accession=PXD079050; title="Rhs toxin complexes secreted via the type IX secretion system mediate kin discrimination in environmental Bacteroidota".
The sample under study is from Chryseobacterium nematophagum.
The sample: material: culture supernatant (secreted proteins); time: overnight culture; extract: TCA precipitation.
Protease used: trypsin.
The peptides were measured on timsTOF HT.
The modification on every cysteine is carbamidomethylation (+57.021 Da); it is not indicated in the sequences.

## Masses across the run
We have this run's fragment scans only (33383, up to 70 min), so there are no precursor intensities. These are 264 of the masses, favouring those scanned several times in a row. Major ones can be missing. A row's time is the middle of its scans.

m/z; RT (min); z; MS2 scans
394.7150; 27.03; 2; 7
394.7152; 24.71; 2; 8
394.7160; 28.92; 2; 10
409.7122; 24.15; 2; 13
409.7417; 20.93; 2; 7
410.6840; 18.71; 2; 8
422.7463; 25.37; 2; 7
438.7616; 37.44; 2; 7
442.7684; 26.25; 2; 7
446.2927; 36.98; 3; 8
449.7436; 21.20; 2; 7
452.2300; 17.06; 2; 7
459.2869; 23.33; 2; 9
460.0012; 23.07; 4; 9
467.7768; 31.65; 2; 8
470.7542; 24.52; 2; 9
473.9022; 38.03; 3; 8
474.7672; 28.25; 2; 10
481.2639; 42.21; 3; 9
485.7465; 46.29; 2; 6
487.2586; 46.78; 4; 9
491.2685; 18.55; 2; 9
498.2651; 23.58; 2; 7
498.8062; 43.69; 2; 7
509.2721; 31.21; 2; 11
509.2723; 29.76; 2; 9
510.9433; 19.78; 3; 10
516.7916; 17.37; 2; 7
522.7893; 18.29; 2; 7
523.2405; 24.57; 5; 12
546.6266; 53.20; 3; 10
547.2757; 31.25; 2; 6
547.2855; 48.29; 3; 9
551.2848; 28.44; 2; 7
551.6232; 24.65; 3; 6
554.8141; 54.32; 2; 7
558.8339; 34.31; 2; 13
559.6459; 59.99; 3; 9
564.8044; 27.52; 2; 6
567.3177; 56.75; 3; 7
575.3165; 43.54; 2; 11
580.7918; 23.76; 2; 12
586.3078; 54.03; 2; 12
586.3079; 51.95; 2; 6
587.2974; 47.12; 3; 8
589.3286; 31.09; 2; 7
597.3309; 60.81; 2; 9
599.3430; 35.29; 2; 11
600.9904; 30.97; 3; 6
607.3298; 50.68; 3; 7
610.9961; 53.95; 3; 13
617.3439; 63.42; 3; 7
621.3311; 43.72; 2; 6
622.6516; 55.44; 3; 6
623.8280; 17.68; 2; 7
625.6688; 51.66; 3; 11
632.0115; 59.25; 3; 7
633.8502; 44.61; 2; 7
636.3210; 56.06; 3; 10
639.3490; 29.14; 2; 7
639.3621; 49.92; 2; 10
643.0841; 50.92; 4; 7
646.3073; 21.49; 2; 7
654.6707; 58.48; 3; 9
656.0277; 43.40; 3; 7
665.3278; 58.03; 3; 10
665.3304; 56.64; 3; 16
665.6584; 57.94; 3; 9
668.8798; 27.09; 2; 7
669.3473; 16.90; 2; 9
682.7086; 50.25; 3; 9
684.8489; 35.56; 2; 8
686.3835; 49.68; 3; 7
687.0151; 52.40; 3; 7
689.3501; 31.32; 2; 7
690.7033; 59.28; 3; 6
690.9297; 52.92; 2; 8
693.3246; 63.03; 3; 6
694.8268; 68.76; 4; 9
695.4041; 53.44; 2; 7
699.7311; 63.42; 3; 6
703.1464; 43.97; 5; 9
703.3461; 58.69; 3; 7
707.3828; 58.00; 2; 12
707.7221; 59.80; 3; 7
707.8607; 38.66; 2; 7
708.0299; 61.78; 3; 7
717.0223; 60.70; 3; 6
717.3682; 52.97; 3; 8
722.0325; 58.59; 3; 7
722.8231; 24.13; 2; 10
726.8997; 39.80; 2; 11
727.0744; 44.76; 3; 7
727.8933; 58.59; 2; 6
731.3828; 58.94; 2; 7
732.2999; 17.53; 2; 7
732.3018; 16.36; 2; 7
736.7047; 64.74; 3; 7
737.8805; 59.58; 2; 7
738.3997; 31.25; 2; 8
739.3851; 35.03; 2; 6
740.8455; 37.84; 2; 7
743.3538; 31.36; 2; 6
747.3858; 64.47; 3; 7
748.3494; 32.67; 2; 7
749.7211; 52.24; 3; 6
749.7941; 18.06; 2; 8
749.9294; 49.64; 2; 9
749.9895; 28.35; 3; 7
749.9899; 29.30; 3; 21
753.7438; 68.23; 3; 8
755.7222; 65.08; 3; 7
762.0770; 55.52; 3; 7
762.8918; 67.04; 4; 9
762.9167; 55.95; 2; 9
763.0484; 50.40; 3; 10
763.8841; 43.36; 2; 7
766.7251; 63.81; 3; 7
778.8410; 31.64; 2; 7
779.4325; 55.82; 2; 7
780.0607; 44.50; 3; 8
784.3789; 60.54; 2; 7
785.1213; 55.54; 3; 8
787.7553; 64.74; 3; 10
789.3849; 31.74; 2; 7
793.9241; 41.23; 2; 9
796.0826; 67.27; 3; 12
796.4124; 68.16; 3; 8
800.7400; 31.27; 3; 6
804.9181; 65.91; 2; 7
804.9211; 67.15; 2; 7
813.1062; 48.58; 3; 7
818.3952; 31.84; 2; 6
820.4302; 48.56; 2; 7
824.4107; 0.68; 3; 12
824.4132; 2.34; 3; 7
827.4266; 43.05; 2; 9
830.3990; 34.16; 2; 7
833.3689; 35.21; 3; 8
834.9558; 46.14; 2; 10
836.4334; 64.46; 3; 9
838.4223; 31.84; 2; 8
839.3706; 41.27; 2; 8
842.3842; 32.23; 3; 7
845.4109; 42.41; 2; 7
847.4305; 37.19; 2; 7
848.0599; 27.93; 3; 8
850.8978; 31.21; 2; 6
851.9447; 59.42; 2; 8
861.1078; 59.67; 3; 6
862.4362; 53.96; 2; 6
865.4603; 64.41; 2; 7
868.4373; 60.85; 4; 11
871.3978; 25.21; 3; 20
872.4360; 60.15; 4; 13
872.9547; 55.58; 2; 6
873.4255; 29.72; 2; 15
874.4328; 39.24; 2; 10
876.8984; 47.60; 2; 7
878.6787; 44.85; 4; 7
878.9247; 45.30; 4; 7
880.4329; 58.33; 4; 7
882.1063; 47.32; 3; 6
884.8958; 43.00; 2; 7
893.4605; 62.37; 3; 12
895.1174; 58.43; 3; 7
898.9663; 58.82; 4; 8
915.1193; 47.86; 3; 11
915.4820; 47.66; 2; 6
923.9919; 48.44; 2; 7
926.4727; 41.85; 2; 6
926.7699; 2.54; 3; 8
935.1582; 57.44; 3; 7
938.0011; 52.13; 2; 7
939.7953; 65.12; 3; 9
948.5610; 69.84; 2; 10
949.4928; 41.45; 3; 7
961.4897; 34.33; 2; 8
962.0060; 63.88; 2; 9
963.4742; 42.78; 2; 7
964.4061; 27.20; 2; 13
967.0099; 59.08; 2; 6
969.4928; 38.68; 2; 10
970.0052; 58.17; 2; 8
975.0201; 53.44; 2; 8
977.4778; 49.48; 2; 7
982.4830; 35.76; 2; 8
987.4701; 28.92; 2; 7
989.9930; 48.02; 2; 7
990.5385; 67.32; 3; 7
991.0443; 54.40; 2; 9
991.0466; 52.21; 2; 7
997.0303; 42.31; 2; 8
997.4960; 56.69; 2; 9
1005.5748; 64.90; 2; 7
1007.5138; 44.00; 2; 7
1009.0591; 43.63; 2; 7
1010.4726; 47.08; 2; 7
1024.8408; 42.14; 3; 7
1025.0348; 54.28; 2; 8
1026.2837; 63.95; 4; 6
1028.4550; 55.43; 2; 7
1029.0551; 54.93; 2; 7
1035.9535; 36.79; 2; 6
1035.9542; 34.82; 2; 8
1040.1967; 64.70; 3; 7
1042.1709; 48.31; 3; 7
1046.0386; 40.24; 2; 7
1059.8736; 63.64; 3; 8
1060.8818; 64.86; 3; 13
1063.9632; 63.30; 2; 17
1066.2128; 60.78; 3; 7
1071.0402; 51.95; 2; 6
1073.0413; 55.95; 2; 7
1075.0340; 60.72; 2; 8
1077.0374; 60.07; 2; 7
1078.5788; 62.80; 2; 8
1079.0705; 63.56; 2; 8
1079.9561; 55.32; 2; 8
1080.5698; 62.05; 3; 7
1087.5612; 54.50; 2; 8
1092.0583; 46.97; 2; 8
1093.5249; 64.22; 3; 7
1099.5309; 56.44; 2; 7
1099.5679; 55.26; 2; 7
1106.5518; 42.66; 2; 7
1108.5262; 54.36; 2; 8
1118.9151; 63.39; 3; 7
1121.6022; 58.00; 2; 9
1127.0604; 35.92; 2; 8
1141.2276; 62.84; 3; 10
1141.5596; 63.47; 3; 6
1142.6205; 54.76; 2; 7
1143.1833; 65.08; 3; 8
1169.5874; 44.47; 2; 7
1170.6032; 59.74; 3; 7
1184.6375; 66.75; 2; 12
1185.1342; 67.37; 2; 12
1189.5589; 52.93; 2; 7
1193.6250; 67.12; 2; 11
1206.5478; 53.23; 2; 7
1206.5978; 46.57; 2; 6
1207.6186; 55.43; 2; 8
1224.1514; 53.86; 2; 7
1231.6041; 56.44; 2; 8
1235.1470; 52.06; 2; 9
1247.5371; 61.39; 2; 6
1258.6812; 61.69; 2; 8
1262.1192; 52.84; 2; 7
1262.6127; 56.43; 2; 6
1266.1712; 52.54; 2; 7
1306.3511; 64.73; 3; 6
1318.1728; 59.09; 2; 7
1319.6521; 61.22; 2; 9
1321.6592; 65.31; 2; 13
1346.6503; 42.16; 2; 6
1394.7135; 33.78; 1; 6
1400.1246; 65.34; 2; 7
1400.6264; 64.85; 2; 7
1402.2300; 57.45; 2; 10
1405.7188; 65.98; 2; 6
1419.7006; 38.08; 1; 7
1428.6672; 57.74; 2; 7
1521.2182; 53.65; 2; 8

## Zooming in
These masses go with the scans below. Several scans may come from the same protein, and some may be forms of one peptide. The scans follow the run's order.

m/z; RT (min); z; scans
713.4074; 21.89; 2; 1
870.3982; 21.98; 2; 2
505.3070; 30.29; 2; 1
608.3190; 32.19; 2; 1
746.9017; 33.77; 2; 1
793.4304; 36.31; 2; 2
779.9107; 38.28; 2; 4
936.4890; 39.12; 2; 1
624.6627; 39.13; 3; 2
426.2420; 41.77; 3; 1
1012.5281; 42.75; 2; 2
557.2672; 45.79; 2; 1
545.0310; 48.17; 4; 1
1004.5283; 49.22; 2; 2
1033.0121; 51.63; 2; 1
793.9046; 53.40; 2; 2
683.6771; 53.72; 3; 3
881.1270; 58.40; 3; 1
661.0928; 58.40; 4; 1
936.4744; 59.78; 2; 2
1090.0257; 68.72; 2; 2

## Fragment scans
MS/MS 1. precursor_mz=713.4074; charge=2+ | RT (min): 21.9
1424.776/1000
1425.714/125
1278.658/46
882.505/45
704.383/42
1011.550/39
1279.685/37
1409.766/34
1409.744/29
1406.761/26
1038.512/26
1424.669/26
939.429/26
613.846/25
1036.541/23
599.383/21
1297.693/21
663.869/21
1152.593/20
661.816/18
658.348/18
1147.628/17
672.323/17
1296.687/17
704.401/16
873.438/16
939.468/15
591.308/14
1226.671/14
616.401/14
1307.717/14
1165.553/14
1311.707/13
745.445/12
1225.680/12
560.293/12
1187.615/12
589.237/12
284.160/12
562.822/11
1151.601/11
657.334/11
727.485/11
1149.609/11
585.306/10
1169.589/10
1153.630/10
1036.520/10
Peak labels:
284.160 → b3-H2O
562.822 → y9++
599.383 → y5-NH3
616.401 → y5
663.869 → y11++
704.401 → precursor-H2O++
745.445 → y6
882.505 → y7
939.429 → b8
1011.550 → y8
1038.512 → b9
1151.601 → b10
1225.680 → y10
1279.685 → b11
Top candidate: VTTIEHEEVLKK
Confidence: very strong
Protein: Tetratricopeptide repeat protein (D1632_01315, A0A3M7LGI4)

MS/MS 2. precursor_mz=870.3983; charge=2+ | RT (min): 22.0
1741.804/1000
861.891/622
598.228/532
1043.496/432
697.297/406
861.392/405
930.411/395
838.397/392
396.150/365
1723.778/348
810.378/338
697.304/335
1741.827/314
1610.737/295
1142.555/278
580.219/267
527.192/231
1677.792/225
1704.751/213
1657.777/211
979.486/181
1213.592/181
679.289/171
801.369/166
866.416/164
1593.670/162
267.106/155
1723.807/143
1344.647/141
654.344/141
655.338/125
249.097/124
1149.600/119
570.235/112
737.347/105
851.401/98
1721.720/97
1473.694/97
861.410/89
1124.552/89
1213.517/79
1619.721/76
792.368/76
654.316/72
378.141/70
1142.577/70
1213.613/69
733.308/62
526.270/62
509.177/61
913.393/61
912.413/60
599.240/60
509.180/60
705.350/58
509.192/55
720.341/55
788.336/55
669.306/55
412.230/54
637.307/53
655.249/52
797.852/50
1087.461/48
Peak labels:
249.097 → b2-H2O
267.106 → b2
378.141 → b3-H2O
396.150 → b3
412.230 → y3
509.180 → b4-H2O
526.270 → y4
527.192 → b4
570.235 → a5
580.219 → b5-H2O
598.228 → b5
637.307 → y6-NH3
654.344 → y6
669.306 → a6
679.289 → b6-H2O
697.297 → b6
705.350 → y13-CH4SO++
733.308 → b13++
737.347 → y13++
788.336 → b14-H2O++
792.368 → b7-H2O
801.369 → y7
810.378 → b7
838.397 → precursor-CH4SO++
861.392 → precursor-H2O++
861.891 → precursor-NH3++
866.416 → y8-CH4SO
912.413 → y8-H2O
913.393 → y8-NH3
930.411 → y8
1043.496 → y9
1124.552 → y10-H2O
1142.555 → y10
1149.600 → y11-CH4SO
1213.592 → y11
1344.647 → y12
1473.694 → y13
1593.670 → b14
1610.737 → y14
Top candidate: EHEMAVIEM[+15.9949]GANHQK
Confidence: very strong
Protein: UDP-N-acetylmuramoyl-tripeptide--D-alanyl-D-alanine ligase (murF, A0A3M7LBW2)

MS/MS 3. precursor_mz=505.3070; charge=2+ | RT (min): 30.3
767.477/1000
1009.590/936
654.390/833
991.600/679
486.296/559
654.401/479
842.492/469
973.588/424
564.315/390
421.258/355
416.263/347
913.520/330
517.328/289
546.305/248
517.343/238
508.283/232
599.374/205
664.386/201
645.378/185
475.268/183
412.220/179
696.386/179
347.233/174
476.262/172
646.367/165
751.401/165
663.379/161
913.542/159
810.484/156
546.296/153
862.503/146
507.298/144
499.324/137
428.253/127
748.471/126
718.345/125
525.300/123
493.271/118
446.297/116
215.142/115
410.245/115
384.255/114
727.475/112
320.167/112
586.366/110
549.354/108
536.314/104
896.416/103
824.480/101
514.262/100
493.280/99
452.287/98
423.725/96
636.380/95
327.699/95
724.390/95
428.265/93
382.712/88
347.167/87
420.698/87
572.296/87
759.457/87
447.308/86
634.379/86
Peak labels:
215.142 → a2
327.699 → y6++
347.233 → y3
421.258 → internal IHAV
446.297 → y4
475.268 → b4-H2O
493.280 → b4
499.324 → y5-H2O
517.328 → y5
546.305 → b5-H2O
564.315 → b5
636.380 → y6-H2O
645.378 → b6-H2O
654.390 → y6
663.379 → b6
767.477 → y7
Top candidate: ELIHAVLSK
Confidence: very strong
Protein: UDP-N-acetylmuramoyl-tripeptide--D-alanyl-D-alanine ligase (murF, A0A3M7LBW2)

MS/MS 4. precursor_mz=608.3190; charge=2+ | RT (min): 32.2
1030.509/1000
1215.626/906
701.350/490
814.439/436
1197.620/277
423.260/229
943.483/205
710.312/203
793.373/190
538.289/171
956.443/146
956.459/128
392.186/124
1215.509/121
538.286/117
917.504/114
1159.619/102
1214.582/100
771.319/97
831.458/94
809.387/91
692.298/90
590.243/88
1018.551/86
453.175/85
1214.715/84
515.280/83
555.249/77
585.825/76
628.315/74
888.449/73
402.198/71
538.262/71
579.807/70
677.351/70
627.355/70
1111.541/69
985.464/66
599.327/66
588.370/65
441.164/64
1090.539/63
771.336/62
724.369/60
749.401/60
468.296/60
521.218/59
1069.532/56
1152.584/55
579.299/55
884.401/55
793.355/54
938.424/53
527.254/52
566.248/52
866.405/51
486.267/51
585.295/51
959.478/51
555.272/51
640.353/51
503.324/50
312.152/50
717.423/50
Peak labels:
402.198 → b4
423.260 → y3
515.280 → b5
538.286 → y4
555.249 → internal LYDY
579.807 → y9++
701.350 → y5
793.373 → b7
814.439 → y6
938.424 → b8-H2O
943.483 → y7
956.443 → b8
1030.509 → y8
1069.532 → b9
1215.626 → precursor
Top candidate: GKSELYDYLK
Confidence: very strong
Protein: UDP-N-acetylmuramoyl-tripeptide--D-alanyl-D-alanine ligase (murF, A0A3M7LBW2)

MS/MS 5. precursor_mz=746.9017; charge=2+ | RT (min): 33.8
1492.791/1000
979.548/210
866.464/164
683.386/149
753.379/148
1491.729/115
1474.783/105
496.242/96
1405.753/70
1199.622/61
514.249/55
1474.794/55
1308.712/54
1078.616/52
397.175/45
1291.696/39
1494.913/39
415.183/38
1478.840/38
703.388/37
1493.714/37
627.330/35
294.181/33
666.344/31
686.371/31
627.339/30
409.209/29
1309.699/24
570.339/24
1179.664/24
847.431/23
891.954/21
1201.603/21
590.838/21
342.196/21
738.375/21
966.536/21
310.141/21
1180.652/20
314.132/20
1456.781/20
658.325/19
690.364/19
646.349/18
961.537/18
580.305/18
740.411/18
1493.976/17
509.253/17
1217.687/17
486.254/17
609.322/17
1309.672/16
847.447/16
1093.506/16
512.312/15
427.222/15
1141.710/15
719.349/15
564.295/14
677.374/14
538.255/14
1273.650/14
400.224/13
Peak labels:
294.181 → y2
314.132 → b3
397.175 → b4-H2O
409.209 → y3
415.183 → b4
427.222 → internal PETV
486.254 → a5
496.242 → b5-H2O
514.249 → b5
538.255 → y4
609.322 → b6-H2O
627.339 → b6
646.349 → y11-NH3++
666.344 → y5
703.388 → y12++
738.375 → precursor-NH3++
740.411 → b7
753.379 → y6
866.464 → y7
961.537 → y8-H2O
979.548 → y8
1078.616 → y9
1179.664 → y10
1199.622 → b11
1291.696 → y11-NH3
1308.712 → y11
1405.753 → y12
1492.791 → precursor
Top candidate: SPETVILSKEDFK
Confidence: very strong
Protein: Thioesterase (D1632_02535, A0A3M7LFN7)

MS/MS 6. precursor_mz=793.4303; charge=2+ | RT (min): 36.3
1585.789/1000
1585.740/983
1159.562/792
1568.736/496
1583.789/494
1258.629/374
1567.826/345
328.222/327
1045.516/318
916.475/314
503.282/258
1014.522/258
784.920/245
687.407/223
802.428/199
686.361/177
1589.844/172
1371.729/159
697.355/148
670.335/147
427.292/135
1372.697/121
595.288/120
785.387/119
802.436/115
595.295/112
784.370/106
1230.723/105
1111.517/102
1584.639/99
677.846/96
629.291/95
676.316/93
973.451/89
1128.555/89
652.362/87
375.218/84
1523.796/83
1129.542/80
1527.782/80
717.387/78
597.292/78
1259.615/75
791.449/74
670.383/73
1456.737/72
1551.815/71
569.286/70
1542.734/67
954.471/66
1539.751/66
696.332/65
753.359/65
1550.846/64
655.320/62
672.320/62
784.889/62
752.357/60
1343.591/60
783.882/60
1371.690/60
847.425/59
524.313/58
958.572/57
Peak labels:
328.222 → b3
427.292 → b4
503.282 → y4
524.313 → b5-NH3
652.362 → b6-H2O
670.383 → b6
677.846 → y12-NH3++
686.361 → y12++
687.407 → y6
784.920 → precursor-NH3++
802.428 → y7
916.475 → y8
1045.516 → y9
1159.562 → y10
1258.629 → y11
1371.729 → y12
Top candidate: TILVNENDAIQVEK
Confidence: very strong
Protein: UDP-N-acetylmuramoyl-tripeptide--D-alanyl-D-alanine ligase (murF, A0A3M7LBW2)

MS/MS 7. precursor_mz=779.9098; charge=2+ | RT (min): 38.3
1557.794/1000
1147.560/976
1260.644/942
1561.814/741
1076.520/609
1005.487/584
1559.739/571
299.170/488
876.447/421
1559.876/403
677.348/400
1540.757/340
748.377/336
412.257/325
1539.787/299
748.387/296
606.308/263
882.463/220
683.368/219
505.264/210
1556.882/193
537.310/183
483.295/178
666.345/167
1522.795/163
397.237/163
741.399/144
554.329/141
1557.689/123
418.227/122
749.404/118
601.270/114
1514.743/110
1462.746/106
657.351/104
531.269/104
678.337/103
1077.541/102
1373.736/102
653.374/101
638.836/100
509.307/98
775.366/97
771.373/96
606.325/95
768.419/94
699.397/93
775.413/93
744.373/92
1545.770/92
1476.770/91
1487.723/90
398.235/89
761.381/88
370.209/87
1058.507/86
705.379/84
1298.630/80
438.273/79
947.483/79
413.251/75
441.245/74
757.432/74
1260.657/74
Peak labels:
299.170 → b3
412.257 → b4
418.227 → y4
483.295 → b5
505.264 → y5
537.310 → b6-NH3
554.329 → b6
606.308 → y6
666.345 → b7-NH3
677.348 → y7
683.368 → b7
748.387 → y8
876.447 → y9
882.463 → b9
1005.487 → y10
1058.507 → y11-H2O
1076.520 → y11
1147.560 → y12
1260.644 → y13
1373.736 → y14
Top candidate: NAILAAEQAATSGVDK
Confidence: very strong
Protein: T9SS C-terminal target domain-containing protein (D1632_13320, A0A3M7L755)

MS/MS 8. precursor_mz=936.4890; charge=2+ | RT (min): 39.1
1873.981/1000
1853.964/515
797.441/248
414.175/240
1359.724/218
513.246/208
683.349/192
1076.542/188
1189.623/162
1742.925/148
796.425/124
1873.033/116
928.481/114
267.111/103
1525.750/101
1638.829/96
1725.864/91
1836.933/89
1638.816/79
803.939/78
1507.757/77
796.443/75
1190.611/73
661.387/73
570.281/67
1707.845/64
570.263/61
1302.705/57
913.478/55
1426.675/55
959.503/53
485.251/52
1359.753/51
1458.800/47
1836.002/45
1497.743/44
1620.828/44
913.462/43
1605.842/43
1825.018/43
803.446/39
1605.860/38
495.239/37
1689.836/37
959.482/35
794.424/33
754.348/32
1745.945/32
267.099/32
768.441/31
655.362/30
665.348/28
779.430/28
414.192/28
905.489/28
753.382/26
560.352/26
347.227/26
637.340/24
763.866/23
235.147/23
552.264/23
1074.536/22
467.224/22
Peak labels:
267.111 → b2
347.227 → y3
414.175 → b3
485.251 → a4
495.239 → b4-H2O
513.246 → b4
552.264 → b5-H2O
570.263 → b5
655.362 → a6
661.387 → y6
665.348 → b6-H2O
683.349 → b6
768.441 → a7
794.424 → y14-H2O++
796.443 → b7
803.446 → y14++
913.478 → y8
959.503 → b8
1074.536 → b9
1076.542 → y9
1189.623 → y10
1302.705 → y11
1359.724 → y12
1426.675 → b12
1458.800 → y13
1497.743 → a13
1507.757 → b13-H2O
1525.750 → b13
1605.860 → y14
1620.828 → b14-H2O
1638.829 → b14
1707.845 → b15-H2O
1725.864 → b15
1742.925 → y15
Top candidate: EHFVGILYDHTNVLSK
Confidence: very strong
Protein: UDP-N-acetylmuramoyl-tripeptide--D-alanyl-D-alanine ligase (murF, A0A3M7LBW2)

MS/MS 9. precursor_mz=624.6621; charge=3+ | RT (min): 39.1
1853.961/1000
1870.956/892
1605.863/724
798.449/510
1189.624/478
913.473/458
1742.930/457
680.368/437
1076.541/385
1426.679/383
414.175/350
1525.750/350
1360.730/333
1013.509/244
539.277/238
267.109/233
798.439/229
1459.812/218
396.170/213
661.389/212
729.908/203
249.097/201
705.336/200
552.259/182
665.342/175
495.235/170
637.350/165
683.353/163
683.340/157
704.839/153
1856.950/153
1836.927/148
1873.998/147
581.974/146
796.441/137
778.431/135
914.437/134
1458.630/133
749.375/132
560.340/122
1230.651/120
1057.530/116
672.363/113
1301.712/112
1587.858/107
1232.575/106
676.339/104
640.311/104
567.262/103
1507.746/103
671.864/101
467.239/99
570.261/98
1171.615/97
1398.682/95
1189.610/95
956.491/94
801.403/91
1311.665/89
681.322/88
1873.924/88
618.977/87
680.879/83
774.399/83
Same neutral mass as scan 8, in a different charge state and at about the same time. Recurring here: scan 8's b12, b13, y6, y8, y9, y10, y14 and y15.
Peak labels:
249.097 → b2-H2O
267.109 → b2
396.170 → b3-H2O
414.175 → b3
495.235 → b4-H2O
552.259 → b5-H2O
560.340 → y5
570.261 → b5
618.977 → precursor-NH3+++
661.389 → y6
665.342 → b6-H2O
671.864 → y12-NH3++
672.363 → y12-NH3++ isotope
680.368 → y12++
683.353 → b6
704.839 → b12-H2O++
705.336 → b12-NH3++
729.908 → y13++
778.431 → b7-H2O
796.441 → b7
798.449 → y7
913.473 → y8
1076.541 → y9
1171.615 → y10-H2O
1189.624 → y10
1398.682 → a12
1426.679 → b12
1507.746 → b13-H2O
1525.750 → b13
1587.858 → y14-H2O
1605.863 → y14
1742.930 → y15
Top candidate: EHFVGILYDHTNVLSK
Confidence: very strong
Protein: UDP-N-acetylmuramoyl-tripeptide--D-alanyl-D-alanine ligase (murF, A0A3M7LBW2)

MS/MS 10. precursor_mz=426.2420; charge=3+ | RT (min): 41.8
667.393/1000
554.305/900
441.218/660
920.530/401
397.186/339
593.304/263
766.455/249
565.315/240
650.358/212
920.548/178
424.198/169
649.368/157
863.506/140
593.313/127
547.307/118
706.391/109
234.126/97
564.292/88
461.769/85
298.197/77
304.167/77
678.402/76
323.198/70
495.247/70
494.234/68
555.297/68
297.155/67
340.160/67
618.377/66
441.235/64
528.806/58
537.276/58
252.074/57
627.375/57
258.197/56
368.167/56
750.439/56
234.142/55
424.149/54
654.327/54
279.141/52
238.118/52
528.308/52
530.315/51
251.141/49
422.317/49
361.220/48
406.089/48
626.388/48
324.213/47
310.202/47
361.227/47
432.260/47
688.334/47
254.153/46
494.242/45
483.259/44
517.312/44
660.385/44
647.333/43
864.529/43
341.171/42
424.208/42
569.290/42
Peak labels:
304.167 → y2
424.198 → y3-NH3
432.260 → y7++
441.218 → y3
517.312 → y9++
537.276 → y4-NH3
554.305 → y4
649.368 → y5-H2O
650.358 → y5-NH3
667.393 → y5
766.455 → y6
863.506 → y7
920.530 → y8
Top candidate: WGIGPVILHER
Confidence: very strong
Protein: Thioesterase (D1632_02535, A0A3M7LFN7)

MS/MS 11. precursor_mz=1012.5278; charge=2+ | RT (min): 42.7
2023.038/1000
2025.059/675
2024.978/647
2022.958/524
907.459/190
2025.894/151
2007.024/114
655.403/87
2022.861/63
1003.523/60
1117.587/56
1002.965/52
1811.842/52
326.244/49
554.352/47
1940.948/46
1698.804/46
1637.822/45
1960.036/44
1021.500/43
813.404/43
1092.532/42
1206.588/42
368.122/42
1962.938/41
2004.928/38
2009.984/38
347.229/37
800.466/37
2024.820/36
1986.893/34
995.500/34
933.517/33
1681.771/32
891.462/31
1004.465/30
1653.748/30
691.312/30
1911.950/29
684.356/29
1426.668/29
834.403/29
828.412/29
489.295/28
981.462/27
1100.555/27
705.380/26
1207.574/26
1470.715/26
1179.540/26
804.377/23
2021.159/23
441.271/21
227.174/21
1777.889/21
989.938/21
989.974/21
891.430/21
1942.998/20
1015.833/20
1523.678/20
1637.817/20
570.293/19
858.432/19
Peak labels:
227.174 → b2
326.244 → b3
347.229 → y3
489.295 → y5
554.352 → b5
655.403 → b6
800.466 → b7-H2O
907.459 → y9
1003.523 → precursor-H2O++
1004.465 → y10-NH3
1021.500 → y10
1092.532 → y11
1100.555 → b10-NH3
1117.587 → b10
1206.588 → y12
1470.715 → y14
1681.771 → y16-NH3
1698.804 → y16
Top candidate: ILVLDTYNANPSSM[+15.9949]AASLK
Confidence: very strong
Protein: UDP-N-acetylmuramoyl-tripeptide--D-alanyl-D-alanine ligase (murF, A0A3M7LBW2)

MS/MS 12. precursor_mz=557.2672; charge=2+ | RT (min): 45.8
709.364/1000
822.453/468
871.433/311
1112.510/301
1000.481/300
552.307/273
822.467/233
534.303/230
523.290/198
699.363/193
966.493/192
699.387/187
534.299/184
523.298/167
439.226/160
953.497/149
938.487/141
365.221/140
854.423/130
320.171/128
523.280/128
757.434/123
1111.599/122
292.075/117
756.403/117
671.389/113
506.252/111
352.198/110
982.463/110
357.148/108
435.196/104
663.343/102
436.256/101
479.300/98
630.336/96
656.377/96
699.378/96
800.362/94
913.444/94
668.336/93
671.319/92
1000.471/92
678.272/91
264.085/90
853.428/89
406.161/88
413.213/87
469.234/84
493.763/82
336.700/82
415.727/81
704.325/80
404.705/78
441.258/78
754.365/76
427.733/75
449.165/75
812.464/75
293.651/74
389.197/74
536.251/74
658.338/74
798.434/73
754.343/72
Peak labels:
264.085 → a2
292.075 → b2
365.221 → y3
436.256 → y4
506.252 → y5-NH3
523.290 → y5
678.272 → b5
709.364 → y6
822.453 → y7
953.497 → y8
Top candidate: CMIWSAFAK
Confidence: very strong
Protein: T9SS C-terminal target domain-containing protein (D1632_13320, A0A3M7L755)

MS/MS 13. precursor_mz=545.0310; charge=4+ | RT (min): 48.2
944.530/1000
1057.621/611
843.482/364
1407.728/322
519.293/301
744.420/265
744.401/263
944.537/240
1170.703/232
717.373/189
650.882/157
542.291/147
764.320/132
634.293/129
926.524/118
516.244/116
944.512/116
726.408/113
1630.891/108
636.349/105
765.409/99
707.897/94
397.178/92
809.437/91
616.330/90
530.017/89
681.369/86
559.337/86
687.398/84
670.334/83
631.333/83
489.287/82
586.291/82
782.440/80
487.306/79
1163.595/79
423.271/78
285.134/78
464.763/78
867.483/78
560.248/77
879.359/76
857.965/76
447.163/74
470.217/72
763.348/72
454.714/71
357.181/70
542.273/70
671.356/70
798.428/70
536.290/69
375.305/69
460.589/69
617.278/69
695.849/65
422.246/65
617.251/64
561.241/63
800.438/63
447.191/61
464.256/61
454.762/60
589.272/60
Peak labels:
285.134 → internal HF
422.246 → y7++
447.163 → b4
464.256 → y8-NH3++
470.217 → internal GQHF
559.337 → y4
560.248 → b5
617.251 → b6
687.398 → y5
744.420 → y6
764.320 → b7
800.438 → y14-H2O++
809.437 → y14++
843.482 → y7
926.524 → y8-H2O
944.530 → y8
1057.621 → y9
1170.703 → y10
Top candidate: MAEDLGFNEIITVGQHFKK
Confidence: very strong
Protein: UDP-N-acetylmuramoyl-tripeptide--D-alanyl-D-alanine ligase (murF, A0A3M7LBW2)

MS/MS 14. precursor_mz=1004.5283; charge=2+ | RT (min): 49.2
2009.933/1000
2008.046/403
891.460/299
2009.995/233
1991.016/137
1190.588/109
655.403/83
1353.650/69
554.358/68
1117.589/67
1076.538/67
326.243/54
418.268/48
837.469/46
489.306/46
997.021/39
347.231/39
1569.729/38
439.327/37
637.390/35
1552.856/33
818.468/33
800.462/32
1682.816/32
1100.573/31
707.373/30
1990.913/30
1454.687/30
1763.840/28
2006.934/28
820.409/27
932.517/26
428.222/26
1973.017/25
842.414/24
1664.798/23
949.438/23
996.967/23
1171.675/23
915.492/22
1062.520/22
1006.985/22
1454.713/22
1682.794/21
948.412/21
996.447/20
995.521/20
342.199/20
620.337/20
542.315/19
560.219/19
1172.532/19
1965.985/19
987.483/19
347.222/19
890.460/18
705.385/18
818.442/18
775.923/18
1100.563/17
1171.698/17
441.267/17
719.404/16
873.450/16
Compared with scan 11, this peptide measures about 16.00 Da lighter. The peaks in common include scan 11's b3, b5, b6, b10, y3 and y5. Moved by the same mass: scan 11's y9 to 891.460, y11 to 1076.538, y12 to 1190.588, y14 to 1454.687, y16 to 1682.816.
Peak labels:
326.243 → b3
347.231 → y3
418.268 → y4
439.327 → b4
489.306 → y5
554.358 → b5
620.337 → y6
637.390 → b6-H2O
655.403 → b6
707.373 → y7
800.462 → b7-H2O
818.468 → b7
873.450 → y9-H2O
891.460 → y9
915.492 → b8-NH3
932.517 → b8
987.483 → y10-H2O
995.521 → precursor-H2O++
1076.538 → y11
1100.563 → b10-NH3
1117.589 → b10
1190.588 → y12
1353.650 → y13
1454.687 → y14
1569.729 → y15
1664.798 → y16-H2O
1682.816 → y16
1763.840 → y17-H2O
2008.046 → precursor
Top candidate: ILVLDTYNANPSSMAASLK
Confidence: very strong
Protein: UDP-N-acetylmuramoyl-tripeptide--D-alanyl-D-alanine ligase (murF, A0A3M7LBW2)

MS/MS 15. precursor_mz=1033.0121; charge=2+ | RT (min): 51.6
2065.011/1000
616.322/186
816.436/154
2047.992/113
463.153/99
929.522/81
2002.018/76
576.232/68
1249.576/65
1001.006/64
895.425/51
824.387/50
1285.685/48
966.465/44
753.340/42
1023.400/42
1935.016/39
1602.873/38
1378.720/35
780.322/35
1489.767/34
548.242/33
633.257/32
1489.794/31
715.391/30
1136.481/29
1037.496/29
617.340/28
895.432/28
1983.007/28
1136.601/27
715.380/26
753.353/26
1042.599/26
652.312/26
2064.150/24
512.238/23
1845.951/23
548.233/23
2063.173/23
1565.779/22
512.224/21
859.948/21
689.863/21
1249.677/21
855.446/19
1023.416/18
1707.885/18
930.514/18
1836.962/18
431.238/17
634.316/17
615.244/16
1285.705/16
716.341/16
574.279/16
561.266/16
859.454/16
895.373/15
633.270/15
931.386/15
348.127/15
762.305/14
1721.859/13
Peak labels:
348.127 → b3
431.238 → y3
463.153 → b4
512.238 → b5-CH4SO
548.242 → a5
576.232 → b5
615.244 → b6-H2O
616.322 → y5
633.257 → b6
715.391 → y6
762.305 → b7-H2O
780.322 → b7
816.436 → y7
859.454 → y15++
859.948 → y15++ isotope
929.522 → y8
1001.006 → precursor-CH4SO++
1023.416 → b9
1042.599 → y9
1136.481 → b10
1249.576 → b11
1285.685 → y11
1489.767 → y13
1602.873 → y14
2065.011 → precursor
Top candidate: M[+15.9949]AEDLGFNEIITVGQHFK
Confidence: very strong
Protein: UDP-N-acetylmuramoyl-tripeptide--D-alanyl-D-alanine ligase (murF, A0A3M7LBW2)

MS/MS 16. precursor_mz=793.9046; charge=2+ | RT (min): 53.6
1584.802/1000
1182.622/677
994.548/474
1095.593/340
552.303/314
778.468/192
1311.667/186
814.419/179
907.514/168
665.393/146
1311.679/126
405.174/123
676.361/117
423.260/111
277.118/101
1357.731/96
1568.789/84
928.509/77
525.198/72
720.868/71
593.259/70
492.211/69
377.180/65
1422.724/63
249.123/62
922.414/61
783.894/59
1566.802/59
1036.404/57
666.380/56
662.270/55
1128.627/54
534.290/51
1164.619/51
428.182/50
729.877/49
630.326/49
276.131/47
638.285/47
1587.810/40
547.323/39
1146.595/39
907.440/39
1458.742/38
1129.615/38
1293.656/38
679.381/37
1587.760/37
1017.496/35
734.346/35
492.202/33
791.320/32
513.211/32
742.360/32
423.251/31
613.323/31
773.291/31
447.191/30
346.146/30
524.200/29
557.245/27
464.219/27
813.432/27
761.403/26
Peak labels:
249.123 → internal FE-CO
276.131 → b3
277.118 → internal FE
377.180 → a4
405.174 → b4
423.260 → y3
492.211 → b5
534.290 → y4-H2O
552.303 → y4
593.259 → b6
662.270 → b7-H2O
665.393 → y5
720.868 → y12-H2O++
729.877 → y12++
778.468 → y6
791.320 → b8-H2O
907.514 → y7
922.414 → b9
994.548 → y8
1017.496 → b10-H2O
1095.593 → y9
1164.619 → y10-H2O
1182.622 → y10
1293.656 → y11-H2O
1311.667 → y11
1458.742 → y12
Top candidate: GAFESTSELIEYLK
Confidence: very strong
Protein: UDP-N-acetylmuramoyl-tripeptide--D-alanyl-D-alanine ligase (murF, A0A3M7LBW2)

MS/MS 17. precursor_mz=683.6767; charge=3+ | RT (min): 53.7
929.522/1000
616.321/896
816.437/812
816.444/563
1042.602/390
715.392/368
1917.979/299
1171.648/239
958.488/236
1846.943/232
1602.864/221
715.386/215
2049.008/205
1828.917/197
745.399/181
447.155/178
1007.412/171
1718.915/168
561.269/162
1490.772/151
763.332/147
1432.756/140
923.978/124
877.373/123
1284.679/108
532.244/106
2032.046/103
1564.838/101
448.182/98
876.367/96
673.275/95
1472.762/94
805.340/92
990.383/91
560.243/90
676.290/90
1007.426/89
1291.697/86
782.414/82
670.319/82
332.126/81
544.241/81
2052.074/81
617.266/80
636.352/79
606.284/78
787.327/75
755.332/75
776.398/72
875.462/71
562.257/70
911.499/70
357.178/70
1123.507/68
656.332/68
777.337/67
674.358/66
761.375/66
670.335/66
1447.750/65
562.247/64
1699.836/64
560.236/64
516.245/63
Against scan 15, this peptide measures about 16.00 Da lighter. Recurring here: that scan's y5, y6, y7, y8, y9 and y14. Moved by the same mass: that scan's b3 to 332.126, b4 to 447.155, b5 to 560.236, b6 to 617.266, b9 to 1007.412.
Peak labels:
332.126 → b3
357.178 → internal NEI
447.155 → b4
448.182 → internal GFNE
532.244 → a5
560.236 → b5
616.321 → y5
617.266 → b6
715.386 → y6
745.399 → y13++
816.437 → y7
911.499 → y8-H2O
923.978 → y16++
929.522 → y8
990.383 → b9-NH3
1007.412 → b9
1042.602 → y9
1171.648 → y10
1432.756 → y12
1472.762 → y13-NH3
1602.864 → y14
1828.917 → y16-H2O
1846.943 → y16
1917.979 → y17
2049.008 → precursor
Top candidate: MAEDLGFNEIITVGQHFK
Confidence: very strong
Protein: UDP-N-acetylmuramoyl-tripeptide--D-alanyl-D-alanine ligase (murF, A0A3M7LBW2)

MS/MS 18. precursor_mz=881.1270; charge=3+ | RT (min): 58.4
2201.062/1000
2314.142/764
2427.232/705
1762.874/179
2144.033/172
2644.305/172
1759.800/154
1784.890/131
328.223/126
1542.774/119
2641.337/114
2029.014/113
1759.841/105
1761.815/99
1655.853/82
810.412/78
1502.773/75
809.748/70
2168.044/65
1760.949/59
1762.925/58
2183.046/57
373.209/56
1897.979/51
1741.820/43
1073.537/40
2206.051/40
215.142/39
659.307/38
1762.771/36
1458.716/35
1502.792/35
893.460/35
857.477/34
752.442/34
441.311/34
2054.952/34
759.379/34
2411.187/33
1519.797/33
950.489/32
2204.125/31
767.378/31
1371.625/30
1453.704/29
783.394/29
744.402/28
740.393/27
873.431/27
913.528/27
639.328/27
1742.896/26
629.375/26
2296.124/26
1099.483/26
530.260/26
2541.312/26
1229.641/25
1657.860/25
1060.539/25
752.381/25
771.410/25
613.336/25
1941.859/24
Peak labels:
215.142 → b2
328.223 → b3
441.311 → b4
744.402 → b7
752.442 → y6
809.748 → y21+++
857.477 → b8
1542.774 → y13
1655.853 → y14
1742.896 → b16-H2O
1784.890 → y15
1897.979 → y16
2029.014 → y17
2144.033 → y18
2183.046 → y19-H2O
2201.062 → y19
2296.124 → y20-H2O
2314.142 → y20
2427.232 → y21
Top candidate: TIIIGDMLELGEESMKEHQNILK
Confidence: strong
Protein: UDP-N-acetylmuramoyl-tripeptide--D-alanyl-D-alanine ligase (murF, A0A3M7LBW2)

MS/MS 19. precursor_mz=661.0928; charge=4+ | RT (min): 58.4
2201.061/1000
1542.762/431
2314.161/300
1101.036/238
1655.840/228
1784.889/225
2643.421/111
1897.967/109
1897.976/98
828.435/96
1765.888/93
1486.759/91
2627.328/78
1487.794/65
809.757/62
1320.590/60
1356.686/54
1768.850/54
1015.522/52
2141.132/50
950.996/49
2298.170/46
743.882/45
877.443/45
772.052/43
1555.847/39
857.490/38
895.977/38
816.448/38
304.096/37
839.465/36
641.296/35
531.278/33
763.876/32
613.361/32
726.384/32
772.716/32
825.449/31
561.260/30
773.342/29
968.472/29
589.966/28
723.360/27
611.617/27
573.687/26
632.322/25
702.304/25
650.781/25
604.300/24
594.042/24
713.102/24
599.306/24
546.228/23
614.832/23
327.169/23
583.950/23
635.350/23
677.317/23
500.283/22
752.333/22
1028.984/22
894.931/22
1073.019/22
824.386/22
The same neutral mass as scan 18, at another charge and at about the same time. Shared peaks include that scan's b8, y13, y14, y15, y16, y19, y20 and y21+++.
Peak labels:
304.096 → internal GDM
613.361 → b6
726.384 → b7-H2O
772.052 → y20+++
809.757 → y21+++
828.435 → y14++
839.465 → b8-H2O
857.490 → b8
1101.036 → y19++
1356.686 → y11
1542.762 → y13
1655.840 → y14
1784.889 → y15
1897.967 → y16
2201.061 → y19
2314.161 → y20
Top candidate: TIIIGDMLELGEESMKEHQNILK
Confidence: strong
Protein: UDP-N-acetylmuramoyl-tripeptide--D-alanyl-D-alanine ligase (murF, A0A3M7LBW2)

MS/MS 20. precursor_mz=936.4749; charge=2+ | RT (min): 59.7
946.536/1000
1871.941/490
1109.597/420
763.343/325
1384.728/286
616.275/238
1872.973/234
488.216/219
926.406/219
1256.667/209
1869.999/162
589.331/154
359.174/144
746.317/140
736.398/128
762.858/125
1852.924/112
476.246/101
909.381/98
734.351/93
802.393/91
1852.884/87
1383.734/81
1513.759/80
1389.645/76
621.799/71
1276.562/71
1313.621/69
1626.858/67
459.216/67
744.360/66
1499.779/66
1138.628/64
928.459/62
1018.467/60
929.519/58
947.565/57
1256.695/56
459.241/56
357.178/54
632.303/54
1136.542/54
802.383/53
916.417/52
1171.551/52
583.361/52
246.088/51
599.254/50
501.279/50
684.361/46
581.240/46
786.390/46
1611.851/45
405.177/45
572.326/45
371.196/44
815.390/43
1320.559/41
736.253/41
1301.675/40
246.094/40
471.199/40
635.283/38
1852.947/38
Peak labels:
246.088 → b2
357.178 → internal NIE
359.174 → b3
405.177 → internal EQF
459.216 → y4-NH3
476.246 → y4
488.216 → b4
589.331 → y5
599.254 → b5-NH3
616.275 → b5
736.398 → y6
746.317 → b6-NH3
763.343 → b6
909.381 → b7-NH3
926.406 → b7
946.536 → y8
1109.597 → y9
1136.542 → b9
1256.667 → y10
1384.728 → y11
1513.759 → y12
1626.858 → y13
1871.941 → precursor
Top candidate: MNIEQFYPLFLQSNK
Confidence: very strong
Protein: UDP-N-acetylmuramoyl-tripeptide--D-alanyl-D-alanine ligase (murF, A0A3M7LBW2)

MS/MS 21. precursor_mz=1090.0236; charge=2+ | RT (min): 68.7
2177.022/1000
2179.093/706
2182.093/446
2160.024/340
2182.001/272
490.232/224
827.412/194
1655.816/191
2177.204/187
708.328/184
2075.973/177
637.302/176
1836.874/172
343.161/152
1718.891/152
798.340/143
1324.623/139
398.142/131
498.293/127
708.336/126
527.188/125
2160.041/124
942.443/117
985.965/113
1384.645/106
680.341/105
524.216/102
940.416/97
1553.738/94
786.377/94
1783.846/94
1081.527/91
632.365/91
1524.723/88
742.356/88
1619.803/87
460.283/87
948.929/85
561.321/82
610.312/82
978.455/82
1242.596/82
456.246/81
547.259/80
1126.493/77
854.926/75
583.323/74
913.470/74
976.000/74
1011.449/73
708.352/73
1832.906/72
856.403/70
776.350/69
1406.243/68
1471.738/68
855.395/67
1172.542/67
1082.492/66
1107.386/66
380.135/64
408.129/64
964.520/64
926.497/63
Peak labels:
343.161 → b3
460.283 → y4
490.232 → b4
561.321 → y5
610.312 → y12-H2O++
632.365 → y6
637.302 → b5
680.341 → a6
708.336 → b6
827.412 → a7
855.395 → b7
856.403 → b7 isotope
942.443 → b8
964.520 → y9
1081.527 → precursor-NH3++
1324.623 → y13
1524.723 → y15-H2O
1836.874 → y17
Top candidate: NDIFFAFSGDTFNAATLAEK
Confidence: very strong
Protein: UDP-N-acetylmuramoyl-tripeptide--D-alanyl-D-alanine ligase (murF, A0A3M7LBW2)

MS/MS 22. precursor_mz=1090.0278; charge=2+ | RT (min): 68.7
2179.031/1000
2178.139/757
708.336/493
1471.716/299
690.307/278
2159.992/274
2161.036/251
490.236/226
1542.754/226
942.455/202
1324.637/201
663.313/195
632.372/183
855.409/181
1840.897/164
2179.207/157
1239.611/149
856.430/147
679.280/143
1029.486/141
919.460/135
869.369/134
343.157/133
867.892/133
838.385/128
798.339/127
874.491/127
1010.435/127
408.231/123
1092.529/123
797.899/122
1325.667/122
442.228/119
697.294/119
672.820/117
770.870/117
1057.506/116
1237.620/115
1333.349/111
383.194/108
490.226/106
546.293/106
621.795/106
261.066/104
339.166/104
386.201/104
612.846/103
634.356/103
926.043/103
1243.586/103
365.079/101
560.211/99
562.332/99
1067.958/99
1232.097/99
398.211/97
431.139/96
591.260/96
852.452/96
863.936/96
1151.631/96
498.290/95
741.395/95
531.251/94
Same precursor as scan 21 and at about the same time. The peaks in common include that scan's b3, b4, b6, b7, b8, y6 and y13.
Peak labels:
343.157 → b3
490.226 → b4
632.372 → y6
708.336 → b6
838.385 → b7-NH3
855.409 → b7
942.455 → b8
1237.620 → y12
1324.637 → y13
1471.716 → y14
1542.754 → y15
Top candidate: NDIFFAFSGDTFNAATLAEK
Confidence: strong
Protein: UDP-N-acetylmuramoyl-tripeptide--D-alanyl-D-alanine ligase (murF, A0A3M7LBW2)

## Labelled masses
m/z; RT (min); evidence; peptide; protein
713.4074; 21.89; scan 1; VTTIEHEEVLKK; Tetratricopeptide repeat protein (A0A3M7LGI4)
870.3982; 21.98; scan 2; EHEMAVIEM[+15.9949]GANHQK; murF
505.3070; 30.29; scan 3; ELIHAVLSK; murF
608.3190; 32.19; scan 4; GKSELYDYLK; murF
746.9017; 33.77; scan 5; SPETVILSKEDFK; Thioesterase (A0A3M7LFN7)
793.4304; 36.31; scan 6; TILVNENDAIQVEK; murF
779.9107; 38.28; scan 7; NAILAAEQAATSGVDK; T9SS C-terminal target domain-containing protein (A0A3M7L755)
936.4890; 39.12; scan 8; EHFVGILYDHTNVLSK; murF
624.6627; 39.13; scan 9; EHFVGILYDHTNVLSK; murF
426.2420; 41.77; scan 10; WGIGPVILHER; Thioesterase (A0A3M7LFN7)
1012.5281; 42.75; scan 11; ILVLDTYNANPSSM[+15.9949]AASLK; murF
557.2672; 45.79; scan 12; CMIWSAFAK; T9SS C-terminal target domain-containing protein (A0A3M7L755)
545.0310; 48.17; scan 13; MAEDLGFNEIITVGQHFKK; murF
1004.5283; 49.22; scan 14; ILVLDTYNANPSSMAASLK; murF
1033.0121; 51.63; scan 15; M[+15.9949]AEDLGFNEIITVGQHFK; murF
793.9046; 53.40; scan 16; GAFESTSELIEYLK; murF
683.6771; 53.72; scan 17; MAEDLGFNEIITVGQHFK; murF
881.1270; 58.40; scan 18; TIIIGDMLELGEESMKEHQNILK; murF
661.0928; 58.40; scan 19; TIIIGDMLELGEESMKEHQNILK; murF
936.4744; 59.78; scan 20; MNIEQFYPLFLQSNK; murF
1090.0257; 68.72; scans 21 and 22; NDIFFAFSGDTFNAATLAEK; murF

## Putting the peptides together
- Scans 2, 3, 4, 6, 8, 9, 11, 13, 14, 15, 16, 17, 18, 19, 20, 21 and 22: 12 peptides of UDP-N-acetylmuramoyl-tripeptide--D-alanyl-D-alanine ligase (murF, A0A3M7LBW2). These scans cover residues 1-15, 26-45, 107-115, 142-156, 192-201, 206-219, 244-259, 309-327, 337-378 and 384-397 of its 423 residues.
- Scans 5 and 10: 2 peptides of Thioesterase (D1632_02535, A0A3M7LFN7). These scans cover residues 50-60 and 136-148 of its 163 residues.
- Scans 7 and 12: 2 peptides of T9SS C-terminal target domain-containing protein (D1632_13320, A0A3M7L755). These scans cover residues 719-743 of its 866 residues.